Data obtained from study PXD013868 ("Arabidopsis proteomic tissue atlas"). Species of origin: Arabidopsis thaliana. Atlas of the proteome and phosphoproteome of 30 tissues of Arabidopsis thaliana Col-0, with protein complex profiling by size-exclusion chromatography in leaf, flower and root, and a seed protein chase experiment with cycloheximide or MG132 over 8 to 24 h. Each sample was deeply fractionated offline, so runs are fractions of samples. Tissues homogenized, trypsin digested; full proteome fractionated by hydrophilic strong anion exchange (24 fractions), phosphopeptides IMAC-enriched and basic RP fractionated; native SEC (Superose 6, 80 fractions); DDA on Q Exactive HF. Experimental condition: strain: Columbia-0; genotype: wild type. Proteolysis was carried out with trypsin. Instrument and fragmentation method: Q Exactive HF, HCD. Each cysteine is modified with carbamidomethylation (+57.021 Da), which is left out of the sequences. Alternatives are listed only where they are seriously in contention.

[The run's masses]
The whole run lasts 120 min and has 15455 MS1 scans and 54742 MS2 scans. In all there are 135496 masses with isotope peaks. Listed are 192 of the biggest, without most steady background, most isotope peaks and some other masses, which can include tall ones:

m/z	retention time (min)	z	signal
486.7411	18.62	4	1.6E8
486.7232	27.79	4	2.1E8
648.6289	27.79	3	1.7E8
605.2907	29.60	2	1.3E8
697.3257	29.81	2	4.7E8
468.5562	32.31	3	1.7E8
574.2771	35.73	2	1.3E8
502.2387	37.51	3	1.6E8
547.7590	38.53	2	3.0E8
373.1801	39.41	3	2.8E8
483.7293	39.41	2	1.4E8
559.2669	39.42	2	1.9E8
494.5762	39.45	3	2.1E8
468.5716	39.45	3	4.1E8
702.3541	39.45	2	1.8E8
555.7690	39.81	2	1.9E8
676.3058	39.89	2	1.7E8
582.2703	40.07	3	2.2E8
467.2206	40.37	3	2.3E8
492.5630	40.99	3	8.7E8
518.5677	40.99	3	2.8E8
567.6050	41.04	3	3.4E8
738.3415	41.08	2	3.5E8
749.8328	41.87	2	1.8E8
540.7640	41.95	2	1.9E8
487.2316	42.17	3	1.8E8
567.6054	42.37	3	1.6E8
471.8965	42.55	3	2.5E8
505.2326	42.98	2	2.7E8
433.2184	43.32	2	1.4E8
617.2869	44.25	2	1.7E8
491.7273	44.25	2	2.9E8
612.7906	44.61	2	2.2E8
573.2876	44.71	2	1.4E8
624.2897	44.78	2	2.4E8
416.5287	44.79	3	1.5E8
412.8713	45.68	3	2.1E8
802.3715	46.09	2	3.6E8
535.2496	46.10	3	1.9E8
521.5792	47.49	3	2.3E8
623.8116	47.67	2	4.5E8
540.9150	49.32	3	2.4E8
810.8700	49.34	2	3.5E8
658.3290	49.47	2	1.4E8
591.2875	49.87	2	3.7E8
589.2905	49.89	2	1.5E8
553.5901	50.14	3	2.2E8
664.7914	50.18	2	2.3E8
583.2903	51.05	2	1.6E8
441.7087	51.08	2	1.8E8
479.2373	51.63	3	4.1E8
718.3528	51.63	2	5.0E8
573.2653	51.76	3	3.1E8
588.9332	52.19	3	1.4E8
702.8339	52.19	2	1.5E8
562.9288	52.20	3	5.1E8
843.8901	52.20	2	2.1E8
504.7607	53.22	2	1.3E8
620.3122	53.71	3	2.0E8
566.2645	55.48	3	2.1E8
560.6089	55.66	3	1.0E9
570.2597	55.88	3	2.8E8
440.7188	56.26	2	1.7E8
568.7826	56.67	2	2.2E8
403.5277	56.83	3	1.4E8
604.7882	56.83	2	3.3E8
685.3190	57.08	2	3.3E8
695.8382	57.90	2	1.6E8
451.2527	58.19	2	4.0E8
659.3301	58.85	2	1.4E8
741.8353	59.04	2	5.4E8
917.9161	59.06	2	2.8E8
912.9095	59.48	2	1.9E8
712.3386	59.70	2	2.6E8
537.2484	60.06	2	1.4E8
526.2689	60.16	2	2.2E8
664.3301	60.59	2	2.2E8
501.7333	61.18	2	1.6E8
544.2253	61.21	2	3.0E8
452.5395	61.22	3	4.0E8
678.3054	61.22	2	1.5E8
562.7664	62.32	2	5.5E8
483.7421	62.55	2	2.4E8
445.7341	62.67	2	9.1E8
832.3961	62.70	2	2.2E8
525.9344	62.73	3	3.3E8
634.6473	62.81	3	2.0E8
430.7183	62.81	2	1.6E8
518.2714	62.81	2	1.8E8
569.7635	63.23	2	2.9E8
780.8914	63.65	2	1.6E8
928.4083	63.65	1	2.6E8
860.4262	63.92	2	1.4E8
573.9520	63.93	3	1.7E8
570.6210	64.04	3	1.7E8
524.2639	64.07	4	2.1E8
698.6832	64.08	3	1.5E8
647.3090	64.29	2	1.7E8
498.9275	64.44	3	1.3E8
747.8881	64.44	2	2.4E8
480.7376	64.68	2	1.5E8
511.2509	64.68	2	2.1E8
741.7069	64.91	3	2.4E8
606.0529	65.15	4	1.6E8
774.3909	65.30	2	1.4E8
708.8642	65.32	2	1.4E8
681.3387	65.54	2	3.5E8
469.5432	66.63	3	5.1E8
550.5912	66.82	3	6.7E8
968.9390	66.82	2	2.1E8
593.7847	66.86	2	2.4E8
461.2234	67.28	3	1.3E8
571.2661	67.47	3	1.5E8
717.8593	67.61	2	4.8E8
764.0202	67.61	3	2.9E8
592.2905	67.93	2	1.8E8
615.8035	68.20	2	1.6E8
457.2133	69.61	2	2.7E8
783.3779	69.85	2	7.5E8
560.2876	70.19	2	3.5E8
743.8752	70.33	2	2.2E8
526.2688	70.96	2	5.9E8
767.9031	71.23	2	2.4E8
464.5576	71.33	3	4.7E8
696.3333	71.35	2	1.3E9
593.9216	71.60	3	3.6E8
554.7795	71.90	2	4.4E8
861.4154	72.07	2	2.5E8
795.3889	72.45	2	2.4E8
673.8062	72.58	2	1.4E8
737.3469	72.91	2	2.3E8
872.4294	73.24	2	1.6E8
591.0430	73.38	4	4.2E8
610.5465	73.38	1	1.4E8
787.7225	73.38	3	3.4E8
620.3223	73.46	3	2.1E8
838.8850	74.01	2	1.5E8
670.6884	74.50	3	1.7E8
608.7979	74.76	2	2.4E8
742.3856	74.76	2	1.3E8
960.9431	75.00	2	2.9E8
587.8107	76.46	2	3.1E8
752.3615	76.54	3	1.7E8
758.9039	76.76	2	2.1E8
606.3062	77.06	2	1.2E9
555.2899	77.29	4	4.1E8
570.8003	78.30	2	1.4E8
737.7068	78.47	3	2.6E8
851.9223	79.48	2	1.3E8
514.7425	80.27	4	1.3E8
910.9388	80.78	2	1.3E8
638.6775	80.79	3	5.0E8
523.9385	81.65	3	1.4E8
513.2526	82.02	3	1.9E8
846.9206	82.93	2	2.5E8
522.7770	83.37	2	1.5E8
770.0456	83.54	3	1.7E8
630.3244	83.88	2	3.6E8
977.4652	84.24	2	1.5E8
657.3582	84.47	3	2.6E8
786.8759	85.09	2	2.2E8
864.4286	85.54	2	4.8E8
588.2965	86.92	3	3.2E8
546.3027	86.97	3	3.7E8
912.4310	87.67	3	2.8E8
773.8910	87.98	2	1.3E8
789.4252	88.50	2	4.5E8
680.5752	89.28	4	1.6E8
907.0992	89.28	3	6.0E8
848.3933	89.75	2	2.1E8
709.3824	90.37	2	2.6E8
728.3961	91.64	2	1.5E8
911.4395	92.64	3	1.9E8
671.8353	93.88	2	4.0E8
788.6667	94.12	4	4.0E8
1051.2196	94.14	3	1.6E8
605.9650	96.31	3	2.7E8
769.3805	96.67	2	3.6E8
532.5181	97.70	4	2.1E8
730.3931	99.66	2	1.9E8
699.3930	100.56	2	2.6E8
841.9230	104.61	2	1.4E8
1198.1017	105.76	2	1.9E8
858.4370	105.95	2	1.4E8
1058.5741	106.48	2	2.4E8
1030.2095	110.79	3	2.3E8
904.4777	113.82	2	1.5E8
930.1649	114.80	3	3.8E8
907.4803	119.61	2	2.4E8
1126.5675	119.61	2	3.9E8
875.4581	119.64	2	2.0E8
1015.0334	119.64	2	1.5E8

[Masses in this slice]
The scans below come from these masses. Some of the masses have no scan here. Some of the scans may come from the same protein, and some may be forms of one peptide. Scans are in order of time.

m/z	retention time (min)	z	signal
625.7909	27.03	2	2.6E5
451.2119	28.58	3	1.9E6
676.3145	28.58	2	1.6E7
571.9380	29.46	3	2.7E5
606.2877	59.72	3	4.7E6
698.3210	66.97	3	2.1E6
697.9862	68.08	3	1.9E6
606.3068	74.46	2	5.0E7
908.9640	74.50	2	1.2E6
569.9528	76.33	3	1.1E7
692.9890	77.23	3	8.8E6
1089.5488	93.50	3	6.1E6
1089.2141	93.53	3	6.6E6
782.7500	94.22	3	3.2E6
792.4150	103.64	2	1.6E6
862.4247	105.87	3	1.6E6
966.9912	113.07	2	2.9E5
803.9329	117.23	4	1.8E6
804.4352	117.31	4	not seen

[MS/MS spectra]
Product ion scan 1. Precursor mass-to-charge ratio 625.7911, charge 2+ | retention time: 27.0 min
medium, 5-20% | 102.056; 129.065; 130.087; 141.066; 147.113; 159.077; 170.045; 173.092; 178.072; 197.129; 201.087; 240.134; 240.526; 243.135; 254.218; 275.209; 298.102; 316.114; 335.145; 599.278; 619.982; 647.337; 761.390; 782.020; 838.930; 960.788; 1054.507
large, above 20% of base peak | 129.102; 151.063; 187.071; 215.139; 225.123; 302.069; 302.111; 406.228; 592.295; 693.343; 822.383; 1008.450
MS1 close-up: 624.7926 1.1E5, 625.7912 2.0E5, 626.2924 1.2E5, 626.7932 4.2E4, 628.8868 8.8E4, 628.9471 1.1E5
Candidate: ELGEETGEASTK
Reliability: 0.99
Other contenders: n/a
Assignments: a_1 102.056; y_1-H2O 129.102; y_1-NH3 130.087; int TG-H2O 141.066; y_1 147.113; int TG 159.077; int EA-CO 173.092; int GE 187.071; int EA 201.087; a_2 215.139; b_2-H2O 225.123; b_2 243.135; int GEE-H2O 298.102; int GEE 316.114; y_4 406.228; y_6 592.295; y_7 693.343; y_8 822.383; y_10 1008.450

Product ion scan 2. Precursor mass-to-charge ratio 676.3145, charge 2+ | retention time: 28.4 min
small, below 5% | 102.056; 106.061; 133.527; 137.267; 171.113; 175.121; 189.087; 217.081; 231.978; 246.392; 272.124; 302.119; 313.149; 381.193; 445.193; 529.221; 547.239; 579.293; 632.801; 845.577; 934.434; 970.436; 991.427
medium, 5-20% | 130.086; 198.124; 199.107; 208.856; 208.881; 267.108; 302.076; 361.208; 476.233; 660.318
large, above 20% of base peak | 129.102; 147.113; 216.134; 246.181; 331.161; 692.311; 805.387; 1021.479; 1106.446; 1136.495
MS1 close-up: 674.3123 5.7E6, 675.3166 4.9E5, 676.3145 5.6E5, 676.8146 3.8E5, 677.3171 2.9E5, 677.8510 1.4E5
Candidate: SKDSELSEDDVK
Reliability: 0.99
Other contenders: n/a
Assignments: immonium E 102.056; y_1-H2O 129.102; y_1-NH3 130.086; y_1 147.113; int SE-CO 189.087; b_2-H2O 198.124; b_2-NH3 199.107; b_2 216.134; int SE 217.081; y_2 246.181; b_3-H2O 313.149; b_3 331.161; y_3 361.208; int DSEL 445.193; y_4 476.233; b_5-H2O 529.221; b_5 547.239; y_11(2+) 632.801; b_6 660.318; y_6 692.311; y_7 805.387; y_8 934.434; b_9 991.427; y_9 1021.479; b_10 1106.446; y_10 1136.495

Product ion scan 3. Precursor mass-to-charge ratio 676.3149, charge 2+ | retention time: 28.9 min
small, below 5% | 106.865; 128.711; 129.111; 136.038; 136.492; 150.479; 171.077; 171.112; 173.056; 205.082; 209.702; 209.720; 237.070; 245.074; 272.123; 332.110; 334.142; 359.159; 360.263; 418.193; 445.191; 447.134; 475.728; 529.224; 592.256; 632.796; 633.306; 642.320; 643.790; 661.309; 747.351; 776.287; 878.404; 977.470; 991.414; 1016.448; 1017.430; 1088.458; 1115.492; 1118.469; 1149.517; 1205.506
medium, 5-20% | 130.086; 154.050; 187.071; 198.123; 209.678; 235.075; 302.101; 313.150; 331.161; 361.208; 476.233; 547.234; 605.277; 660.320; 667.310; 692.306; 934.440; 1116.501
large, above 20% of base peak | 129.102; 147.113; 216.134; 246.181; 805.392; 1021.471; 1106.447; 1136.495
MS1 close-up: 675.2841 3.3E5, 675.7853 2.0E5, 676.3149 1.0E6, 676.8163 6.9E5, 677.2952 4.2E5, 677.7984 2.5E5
The same precursor as scan 2. The peaks in common include scan 2's y_3, y_4, y_6, y_7, y_8, y_9, y_10 and y_11(2+).
Candidate: SKDSELSEDDVK
Reliability: 0.99
Other contenders: n/a
Assignments: y_1-H2O 129.102; y_1-NH3 130.086; y_1 147.113; b_2-H2O 198.123; b_2 216.134; int ED 245.074; y_2 246.181; b_3-H2O 313.150; b_3 331.161; int DSE 332.110; y_3 361.208; b_4 418.193; int DSEL 445.191; int SEDD 447.134; y_4 476.233; b_5-H2O 529.224; b_5 547.234; y_5 605.277; y_11(2+) 632.796; b_6 660.320; prec-H2O(2+) 667.310; y_6 692.306; b_7 747.351; y_7 805.392; y_8 934.440; b_9 991.414; y_9 1021.471; b_10 1106.447; y_10 1136.495; b_11 1205.506

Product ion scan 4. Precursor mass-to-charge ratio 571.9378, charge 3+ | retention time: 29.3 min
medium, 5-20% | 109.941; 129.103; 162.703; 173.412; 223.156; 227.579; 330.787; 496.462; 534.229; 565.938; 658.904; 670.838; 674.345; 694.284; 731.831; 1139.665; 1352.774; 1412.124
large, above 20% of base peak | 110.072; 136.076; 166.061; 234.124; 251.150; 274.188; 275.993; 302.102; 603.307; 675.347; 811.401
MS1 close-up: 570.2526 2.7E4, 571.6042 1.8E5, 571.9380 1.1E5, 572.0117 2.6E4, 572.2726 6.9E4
Candidate: IHTESGNYHAAEEVR at M+1
Reliability: 0.90
Other contenders: n/a
Assignments: immonium H 110.072; immonium Y 136.076; a_2 223.156; b_2 251.150; y_2 274.188; y_5 603.307; y_6 674.345; y_6 iso1 675.347; y_13(2+) 731.831; y_7 811.401

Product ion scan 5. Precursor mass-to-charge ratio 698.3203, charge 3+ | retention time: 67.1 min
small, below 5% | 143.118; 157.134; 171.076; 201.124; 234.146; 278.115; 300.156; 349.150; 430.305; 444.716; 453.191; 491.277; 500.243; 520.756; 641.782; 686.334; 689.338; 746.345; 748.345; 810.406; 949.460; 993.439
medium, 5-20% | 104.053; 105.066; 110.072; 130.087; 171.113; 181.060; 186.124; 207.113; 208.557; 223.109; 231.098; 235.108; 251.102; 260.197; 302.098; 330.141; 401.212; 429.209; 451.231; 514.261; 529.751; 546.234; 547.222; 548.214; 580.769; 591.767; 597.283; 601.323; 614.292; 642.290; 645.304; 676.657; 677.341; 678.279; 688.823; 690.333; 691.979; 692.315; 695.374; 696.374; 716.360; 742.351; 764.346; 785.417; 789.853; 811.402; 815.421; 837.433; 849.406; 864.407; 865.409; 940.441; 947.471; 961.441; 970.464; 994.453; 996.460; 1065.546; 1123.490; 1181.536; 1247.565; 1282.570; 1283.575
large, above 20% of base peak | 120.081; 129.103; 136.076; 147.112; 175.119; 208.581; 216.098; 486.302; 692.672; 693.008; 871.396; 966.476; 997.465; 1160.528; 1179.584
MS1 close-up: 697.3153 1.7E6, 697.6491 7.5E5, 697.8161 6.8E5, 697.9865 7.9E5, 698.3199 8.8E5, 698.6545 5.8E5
Candidate: RLEDMKDSM[+15.9949]VEQYFER at M+1
Reliability: 0.98
Other contenders: n/a
Assignments: immonium M 104.053; immonium F 120.081; immonium Y 136.076; y_1 175.119; b_7(2+) 444.716; y_3 451.231; b_4 514.261; y_4 614.292; b_5 645.304; prec-CH4SO(3+) 676.657; prec-H2O(3+) 691.979; prec-NH3(3+) 692.315; y_5 742.351; y_12(2+) 789.853; y_6 871.396; y_7 970.464

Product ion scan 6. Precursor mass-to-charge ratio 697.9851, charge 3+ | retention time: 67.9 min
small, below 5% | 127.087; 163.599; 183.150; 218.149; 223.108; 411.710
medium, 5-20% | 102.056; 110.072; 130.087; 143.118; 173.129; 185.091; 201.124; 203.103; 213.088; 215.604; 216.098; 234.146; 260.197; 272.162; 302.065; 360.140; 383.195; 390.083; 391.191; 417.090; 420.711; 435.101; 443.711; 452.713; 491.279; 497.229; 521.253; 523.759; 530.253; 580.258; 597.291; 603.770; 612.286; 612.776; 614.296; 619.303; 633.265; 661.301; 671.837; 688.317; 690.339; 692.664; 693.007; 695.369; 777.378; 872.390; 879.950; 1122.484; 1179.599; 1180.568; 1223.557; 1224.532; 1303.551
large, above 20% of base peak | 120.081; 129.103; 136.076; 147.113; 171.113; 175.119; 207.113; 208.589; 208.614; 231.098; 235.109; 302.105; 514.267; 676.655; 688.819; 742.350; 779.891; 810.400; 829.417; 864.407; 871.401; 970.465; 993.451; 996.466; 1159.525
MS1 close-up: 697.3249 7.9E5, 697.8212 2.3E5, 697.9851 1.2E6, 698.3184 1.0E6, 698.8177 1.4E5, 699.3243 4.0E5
Candidate: RLEDM[+15.9949]KDSMVEQYFER
Reliability: 0.99
Other contenders: n/a
Assignments: immonium E 102.056; immonium F 120.081; b_2-NH3(2+) 127.087; immonium Y 136.076; y_1 175.119; b_7-H2O(2+) 443.711; b_7(2+) 452.713; b_4-NH3 497.229; b_4 514.267; y_4 614.296; b_5 661.301; prec-CH4SO(3+) 676.655; y_5 742.350; y_6 871.401; y_7 970.465; b_9 1122.484; y_10 1303.551

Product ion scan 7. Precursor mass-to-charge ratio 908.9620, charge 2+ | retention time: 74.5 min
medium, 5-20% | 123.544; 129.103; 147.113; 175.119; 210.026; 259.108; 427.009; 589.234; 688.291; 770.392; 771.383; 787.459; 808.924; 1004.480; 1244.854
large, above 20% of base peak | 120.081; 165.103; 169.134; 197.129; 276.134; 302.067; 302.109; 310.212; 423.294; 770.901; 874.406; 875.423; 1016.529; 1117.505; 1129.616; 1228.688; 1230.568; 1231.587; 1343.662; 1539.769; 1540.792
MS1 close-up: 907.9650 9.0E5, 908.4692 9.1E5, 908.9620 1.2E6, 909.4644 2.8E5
Candidate: AEDCLVLNDKELLER
Reliability: 0.90
Other contenders: n/a
Assignments: y_1 175.119; b_5 589.234; b_6 688.291; y_6 787.459; y_13(2+) 808.924; y_8 1016.529; y_9 1129.616; y_10 1228.688

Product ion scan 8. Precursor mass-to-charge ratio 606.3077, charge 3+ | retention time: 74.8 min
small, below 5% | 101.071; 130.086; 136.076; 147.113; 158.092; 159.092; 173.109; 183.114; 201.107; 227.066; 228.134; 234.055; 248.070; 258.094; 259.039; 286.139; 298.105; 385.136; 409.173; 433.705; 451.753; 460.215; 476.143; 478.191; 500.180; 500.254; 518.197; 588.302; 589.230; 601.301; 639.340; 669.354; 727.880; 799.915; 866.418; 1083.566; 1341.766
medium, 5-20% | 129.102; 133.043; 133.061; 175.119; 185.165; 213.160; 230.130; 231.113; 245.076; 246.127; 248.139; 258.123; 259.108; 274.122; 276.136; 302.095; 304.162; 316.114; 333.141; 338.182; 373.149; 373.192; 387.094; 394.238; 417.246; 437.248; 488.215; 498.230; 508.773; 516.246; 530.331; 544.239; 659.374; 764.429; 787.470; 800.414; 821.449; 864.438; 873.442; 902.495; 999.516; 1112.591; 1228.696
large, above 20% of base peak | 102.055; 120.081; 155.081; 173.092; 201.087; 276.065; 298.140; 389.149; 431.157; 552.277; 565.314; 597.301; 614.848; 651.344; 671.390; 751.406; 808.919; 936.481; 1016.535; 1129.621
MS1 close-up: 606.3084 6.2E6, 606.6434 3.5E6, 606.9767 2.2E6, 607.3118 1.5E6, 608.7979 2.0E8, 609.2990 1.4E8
Same neutral mass as scan 7, in a different charge state and at about the same time. Shared peaks include that scan's b_5, y_1, y_6, y_8, y_9, y_10 and y_13(2+).
Candidate: AEDCLVLNDKELLER
Reliability: 0.99
Other contenders: n/a
Assignments: immonium E 102.055; immonium C(cam) 133.043; y_1-NH3 158.092; a_2 173.092; y_1 175.119; int LV-CO 185.165; b_2 201.087; int LV 213.160; int ED-H2O 227.066; int LN 228.134; int ED 245.076; int CL-CO 246.127; int DC-CO 248.070; int CL 274.122; int DC 276.065; b_3-H2O 298.105; y_2 304.162; b_3 316.114; int CLV 373.192; int DCL 389.149; y_6(2+) 394.238; y_3 417.246; y_7(2+) 451.753; b_4 476.143; int DCLV 488.215; y_8-NH3(2+) 500.254; y_8(2+) 508.773; y_4 530.331; y_9(2+) 565.314; b_5 589.230; y_10(2+) 614.848; y_5 659.374; y_11(2+) 671.390; y_12(2+) 751.406; y_6 787.470; y_13-H2O(2+) 799.915; y_13-NH3(2+) 800.414; y_13(2+) 808.919; y_14-H2O(2+) 864.438; y_14(2+) 873.442; y_7 902.495; y_8-NH3 999.516; y_8 1016.535; y_9-NH3 1112.591; y_9 1129.621; y_10 1228.696; y_11 1341.766
Probably mixed in: QFDGLVDVYR (2+, m/z 606.31): b_2 276.136; y_2 338.182; y_3 437.248; y_4 552.277; y_5 651.344; y_6 764.429; y_7 821.449; y_8 936.481

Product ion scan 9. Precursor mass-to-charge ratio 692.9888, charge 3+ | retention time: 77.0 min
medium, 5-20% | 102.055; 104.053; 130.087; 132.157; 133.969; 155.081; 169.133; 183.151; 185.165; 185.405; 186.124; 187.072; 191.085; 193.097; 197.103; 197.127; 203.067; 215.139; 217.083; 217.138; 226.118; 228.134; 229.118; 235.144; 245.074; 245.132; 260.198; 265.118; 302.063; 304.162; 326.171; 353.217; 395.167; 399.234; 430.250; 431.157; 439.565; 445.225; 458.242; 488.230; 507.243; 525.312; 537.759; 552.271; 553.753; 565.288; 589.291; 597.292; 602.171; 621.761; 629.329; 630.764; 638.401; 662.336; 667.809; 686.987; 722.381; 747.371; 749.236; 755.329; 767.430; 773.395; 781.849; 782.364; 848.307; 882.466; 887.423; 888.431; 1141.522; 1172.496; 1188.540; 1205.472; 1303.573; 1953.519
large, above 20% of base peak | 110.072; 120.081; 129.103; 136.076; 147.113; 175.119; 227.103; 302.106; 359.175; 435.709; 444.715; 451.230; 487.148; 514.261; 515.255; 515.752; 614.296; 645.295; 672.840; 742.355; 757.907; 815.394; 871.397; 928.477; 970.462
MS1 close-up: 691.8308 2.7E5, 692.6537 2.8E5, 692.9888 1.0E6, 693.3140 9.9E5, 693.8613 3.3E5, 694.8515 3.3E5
Candidate: RLEDMKDSMVEQYFER at M+1
Reliability: 0.99
Other contenders: n/a
Assignments: immonium E 102.055; immonium M 104.053; immonium F 120.081; immonium Y 136.076; y_1 175.119; int DS 203.067; y_3(2+) 226.118; int VE 229.118; y_2 304.162; b_3 399.234; b_7-H2O(2+) 435.709; b_7(2+) 444.715; y_3 451.230; b_8(2+) 488.230; b_4 514.261; b_9(2+) 553.753; y_4 614.296; b_5 645.295; b_11(2+) 667.809; prec-NH3(3+) 686.987; y_5 742.355; b_6 773.395; y_12(2+) 781.849; y_6 871.397; b_7 888.431; y_7 970.462; y_9 1188.540; y_10 1303.573

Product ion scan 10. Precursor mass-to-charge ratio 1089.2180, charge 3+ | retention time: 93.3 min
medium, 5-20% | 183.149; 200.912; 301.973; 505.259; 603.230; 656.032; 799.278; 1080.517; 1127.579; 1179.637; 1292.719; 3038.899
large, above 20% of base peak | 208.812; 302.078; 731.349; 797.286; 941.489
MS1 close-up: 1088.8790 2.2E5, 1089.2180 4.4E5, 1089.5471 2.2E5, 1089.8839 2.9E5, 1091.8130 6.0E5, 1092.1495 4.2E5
Candidate: IKPLQNDDGVVIVCIDDNESVPIPEGCLR at M+1
Reliability: 0.60
Other contenders: n/a
Assignments: y_4 505.259; y_6 731.349; y_8 941.489; y_10 1127.579; b_11 1179.637; b_12 1292.719

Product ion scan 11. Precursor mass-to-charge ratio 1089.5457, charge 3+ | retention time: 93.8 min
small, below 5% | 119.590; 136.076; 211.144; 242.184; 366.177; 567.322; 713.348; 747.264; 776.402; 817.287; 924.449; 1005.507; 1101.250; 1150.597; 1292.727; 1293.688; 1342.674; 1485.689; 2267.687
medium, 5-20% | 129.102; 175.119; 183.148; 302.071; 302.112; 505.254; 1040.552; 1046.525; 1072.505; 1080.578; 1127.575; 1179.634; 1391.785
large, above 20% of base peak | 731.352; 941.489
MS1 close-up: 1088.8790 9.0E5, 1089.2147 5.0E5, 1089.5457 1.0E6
Candidate: IKPLQNDDGVVIVCIDDNESVPIPEGCLR at M+2
Reliability: 0.85
Other contenders: n/a
Assignments: y_1 175.119; int PL-CO 183.148; int PL 211.144; b_2 242.184; y_6(2+) 366.177; y_4 505.254; y_6-H2O 713.348; y_6 731.352; b_14(2+) 776.402; y_8-NH3 924.449; y_8 941.489; y_9 1040.552; b_10 1080.578; y_10 1127.575; b_11 1179.634; b_12 1292.727; b_13 1391.785; y_13 1485.689

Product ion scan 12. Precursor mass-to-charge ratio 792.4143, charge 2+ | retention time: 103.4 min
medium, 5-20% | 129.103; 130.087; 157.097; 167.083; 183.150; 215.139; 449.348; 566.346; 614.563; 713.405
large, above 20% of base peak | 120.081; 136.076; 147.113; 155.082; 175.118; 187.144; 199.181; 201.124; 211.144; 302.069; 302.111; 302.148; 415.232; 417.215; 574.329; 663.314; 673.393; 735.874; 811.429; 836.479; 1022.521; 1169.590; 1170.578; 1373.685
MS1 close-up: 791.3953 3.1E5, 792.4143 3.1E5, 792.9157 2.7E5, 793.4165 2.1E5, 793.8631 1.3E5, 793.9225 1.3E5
Candidate: LPGFFGEYVGLTGAR
Reliability: 0.99
Other contenders: n/a
Assignments: immonium F 120.081; int VG-CO 129.103; immonium Y 136.076; int PG 155.082; int VG 157.097; y_1 175.118; a_2 183.150; int LT-CO 187.144; b_2 211.144; int LT 215.139; int PGF 302.148; b_4 415.232; y_6 574.329; y_7 673.393; y_14(2+) 735.874; y_10 1022.521; y_11 1169.590; y_13 1373.685

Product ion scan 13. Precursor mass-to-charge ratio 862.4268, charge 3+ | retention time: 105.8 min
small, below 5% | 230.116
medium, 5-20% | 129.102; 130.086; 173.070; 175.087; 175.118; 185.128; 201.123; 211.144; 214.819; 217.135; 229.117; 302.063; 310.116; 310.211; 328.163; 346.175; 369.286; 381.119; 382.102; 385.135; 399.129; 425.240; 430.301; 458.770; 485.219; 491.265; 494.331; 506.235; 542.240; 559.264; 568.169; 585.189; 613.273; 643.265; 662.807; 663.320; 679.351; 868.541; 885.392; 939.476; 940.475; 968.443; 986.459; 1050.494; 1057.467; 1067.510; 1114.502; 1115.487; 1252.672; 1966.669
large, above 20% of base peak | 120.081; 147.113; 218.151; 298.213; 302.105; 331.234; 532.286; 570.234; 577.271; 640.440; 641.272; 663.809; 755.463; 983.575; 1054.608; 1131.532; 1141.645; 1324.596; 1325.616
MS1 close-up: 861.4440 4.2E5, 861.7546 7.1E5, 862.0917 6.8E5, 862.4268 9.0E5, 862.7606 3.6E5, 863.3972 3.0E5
Candidate: no reliable match

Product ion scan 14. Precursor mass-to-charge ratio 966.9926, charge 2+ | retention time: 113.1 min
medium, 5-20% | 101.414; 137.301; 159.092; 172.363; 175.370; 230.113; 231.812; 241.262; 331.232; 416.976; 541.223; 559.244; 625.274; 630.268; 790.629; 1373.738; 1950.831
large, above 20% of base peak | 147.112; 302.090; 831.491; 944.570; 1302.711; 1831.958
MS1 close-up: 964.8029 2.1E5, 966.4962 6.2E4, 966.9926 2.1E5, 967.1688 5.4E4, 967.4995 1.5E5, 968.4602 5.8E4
Candidate: EATQEADGWISATIQALK at M+1
Reliability: 0.90
Other contenders: n/a
Assignments: y_1 147.112; immonium W 159.092; int TQ 230.113; y_3 331.232; b_5-H2O 541.223; b_5 559.244; b_6 630.268; y_8 831.491; y_9 944.570; y_12 1302.711; y_13 1373.738

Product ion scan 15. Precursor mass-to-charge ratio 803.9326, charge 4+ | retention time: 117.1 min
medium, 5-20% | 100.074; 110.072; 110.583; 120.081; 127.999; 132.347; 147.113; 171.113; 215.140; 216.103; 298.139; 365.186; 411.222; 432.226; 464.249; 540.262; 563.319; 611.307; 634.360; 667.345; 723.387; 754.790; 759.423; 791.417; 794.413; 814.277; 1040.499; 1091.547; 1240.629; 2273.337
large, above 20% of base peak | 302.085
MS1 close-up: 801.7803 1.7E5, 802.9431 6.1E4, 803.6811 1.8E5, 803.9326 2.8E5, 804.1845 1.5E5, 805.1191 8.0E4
Candidate: YKGFQVAPAELEALLIGHPDITDVAVVAM[+15.9949]K at M+1
Reliability: 0.90
Other contenders: n/a
Assignments: immonium H 110.072; immonium F 120.081; y_1 147.113; int PAE 298.139; y_3 365.186; int PAEL 411.222; int GFQV 432.226; y_4 464.249; int PAELE 540.262; y_5 563.319; int PAELEA 611.307; y_6 634.360; b_12(2+) 667.345; b_6 723.387; y_15-CH4SO(2+) 759.423; y_15(2+) 791.417; b_7 794.413; b_10 1091.547

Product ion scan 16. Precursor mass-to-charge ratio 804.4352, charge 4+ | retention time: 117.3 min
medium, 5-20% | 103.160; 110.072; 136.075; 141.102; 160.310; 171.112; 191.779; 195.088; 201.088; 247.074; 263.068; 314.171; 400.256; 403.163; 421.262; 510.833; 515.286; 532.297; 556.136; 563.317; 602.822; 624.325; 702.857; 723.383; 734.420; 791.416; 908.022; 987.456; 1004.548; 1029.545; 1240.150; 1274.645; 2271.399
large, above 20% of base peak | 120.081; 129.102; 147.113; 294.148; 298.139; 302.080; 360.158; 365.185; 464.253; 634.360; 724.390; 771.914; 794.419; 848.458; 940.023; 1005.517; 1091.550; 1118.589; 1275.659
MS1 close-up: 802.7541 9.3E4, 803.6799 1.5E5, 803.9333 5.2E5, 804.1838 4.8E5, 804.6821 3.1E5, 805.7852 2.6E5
Candidate: YKGFQVAPAELEALLIGHPDITDVAVVAM[+15.9949]K at M+3
Reliability: 0.99
Other contenders: n/a
Assignments: immonium H 110.072; immonium F 120.081; y_1-H2O 129.102; immonium Y 136.075; y_1 147.113; int VA 171.112; int GH 195.088; int AE 201.088; y_2 294.148; int PAE 298.139; int AEL 314.171; y_3 365.185; y_4-CH4SO 400.256; y_4 464.253; y_5 563.317; b_11(2+) 602.822; y_6 634.360; b_13(2+) 702.857; b_6 723.383; b_6 iso1 724.390; y_15(2+) 791.416; b_7 794.419; y_8 848.458; y_18-CH4SO(2+) 908.022; y_18(2+) 940.023; y_19(2+) 1004.548; b_10 1091.550; b_23(2+) 1240.150

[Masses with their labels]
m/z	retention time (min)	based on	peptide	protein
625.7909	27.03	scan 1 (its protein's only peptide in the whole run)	ELGEETGEASTK	GATA3 (rests on one peptide)
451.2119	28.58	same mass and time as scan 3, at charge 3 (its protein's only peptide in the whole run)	SKDSELSEDDVK	4CL1 (rests on one peptide)
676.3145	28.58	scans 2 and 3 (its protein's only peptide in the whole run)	SKDSELSEDDVK	4CL1 (rests on one peptide)
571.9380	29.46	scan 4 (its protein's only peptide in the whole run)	IHTESGNYHAAEEVR at M+1	PCMP-E7 (rests on one peptide)
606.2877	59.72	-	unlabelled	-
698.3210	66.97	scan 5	RLEDMKDSM[+15.9949]VEQYFER at M+1	CHY1
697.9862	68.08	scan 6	RLEDM[+15.9949]KDSMVEQYFER	CHY1
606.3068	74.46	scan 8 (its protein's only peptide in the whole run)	AEDCLVLNDKELLER	T23E23.25 (Q9LR85) (rests on one peptide)
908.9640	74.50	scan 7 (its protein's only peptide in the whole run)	AEDCLVLNDKELLER	T23E23.25 (Q9LR85) (rests on one peptide)
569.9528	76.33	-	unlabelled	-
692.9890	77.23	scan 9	RLEDMKDSMVEQYFER at M+1	CHY1
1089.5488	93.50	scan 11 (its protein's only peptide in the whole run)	IKPLQNDDGVVIVCIDDNESVPIPEGCLR at M+2	4CL1 (rests on one peptide)
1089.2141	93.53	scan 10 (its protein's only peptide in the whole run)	IKPLQNDDGVVIVCIDDNESVPIPEGCLR at M+1 (uncertain)	4CL1, if the peptide is right (rests on one peptide)
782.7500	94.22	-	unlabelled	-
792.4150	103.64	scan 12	LPGFFGEYVGLTGAR	CHY1 (or a close relative)
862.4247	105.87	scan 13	unlabelled	-
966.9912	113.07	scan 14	EATQEADGWISATIQALK at M+1	CHY1
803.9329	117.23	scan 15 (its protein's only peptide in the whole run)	YKGFQVAPAELEALLIGHPDITDVAVVAM[+15.9949]K at M+1	4CL1 (rests on one peptide)
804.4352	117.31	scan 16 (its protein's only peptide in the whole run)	YKGFQVAPAELEALLIGHPDITDVAVVAM[+15.9949]K at M+3	4CL1 (rests on one peptide)

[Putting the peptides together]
- Scans 2, 3, 11, 15 and 16: 3 peptides of 4-coumarate--CoA ligase 1 (4CL1, Q42524). These scans cover residues 151-179, 463-492 and 507-518 of its 561 residues. Scan 10 may belong here too.
- Scans 5, 6, 9, 12 and 14: 3 peptides of 3-hydroxyisobutyryl-CoA hydrolase 1 (CHY1, Q9LKJ1). These scans cover residues 160-174, 257-274 and 340-355 of its 378 residues. 1 of the peptides could also come from a close relative.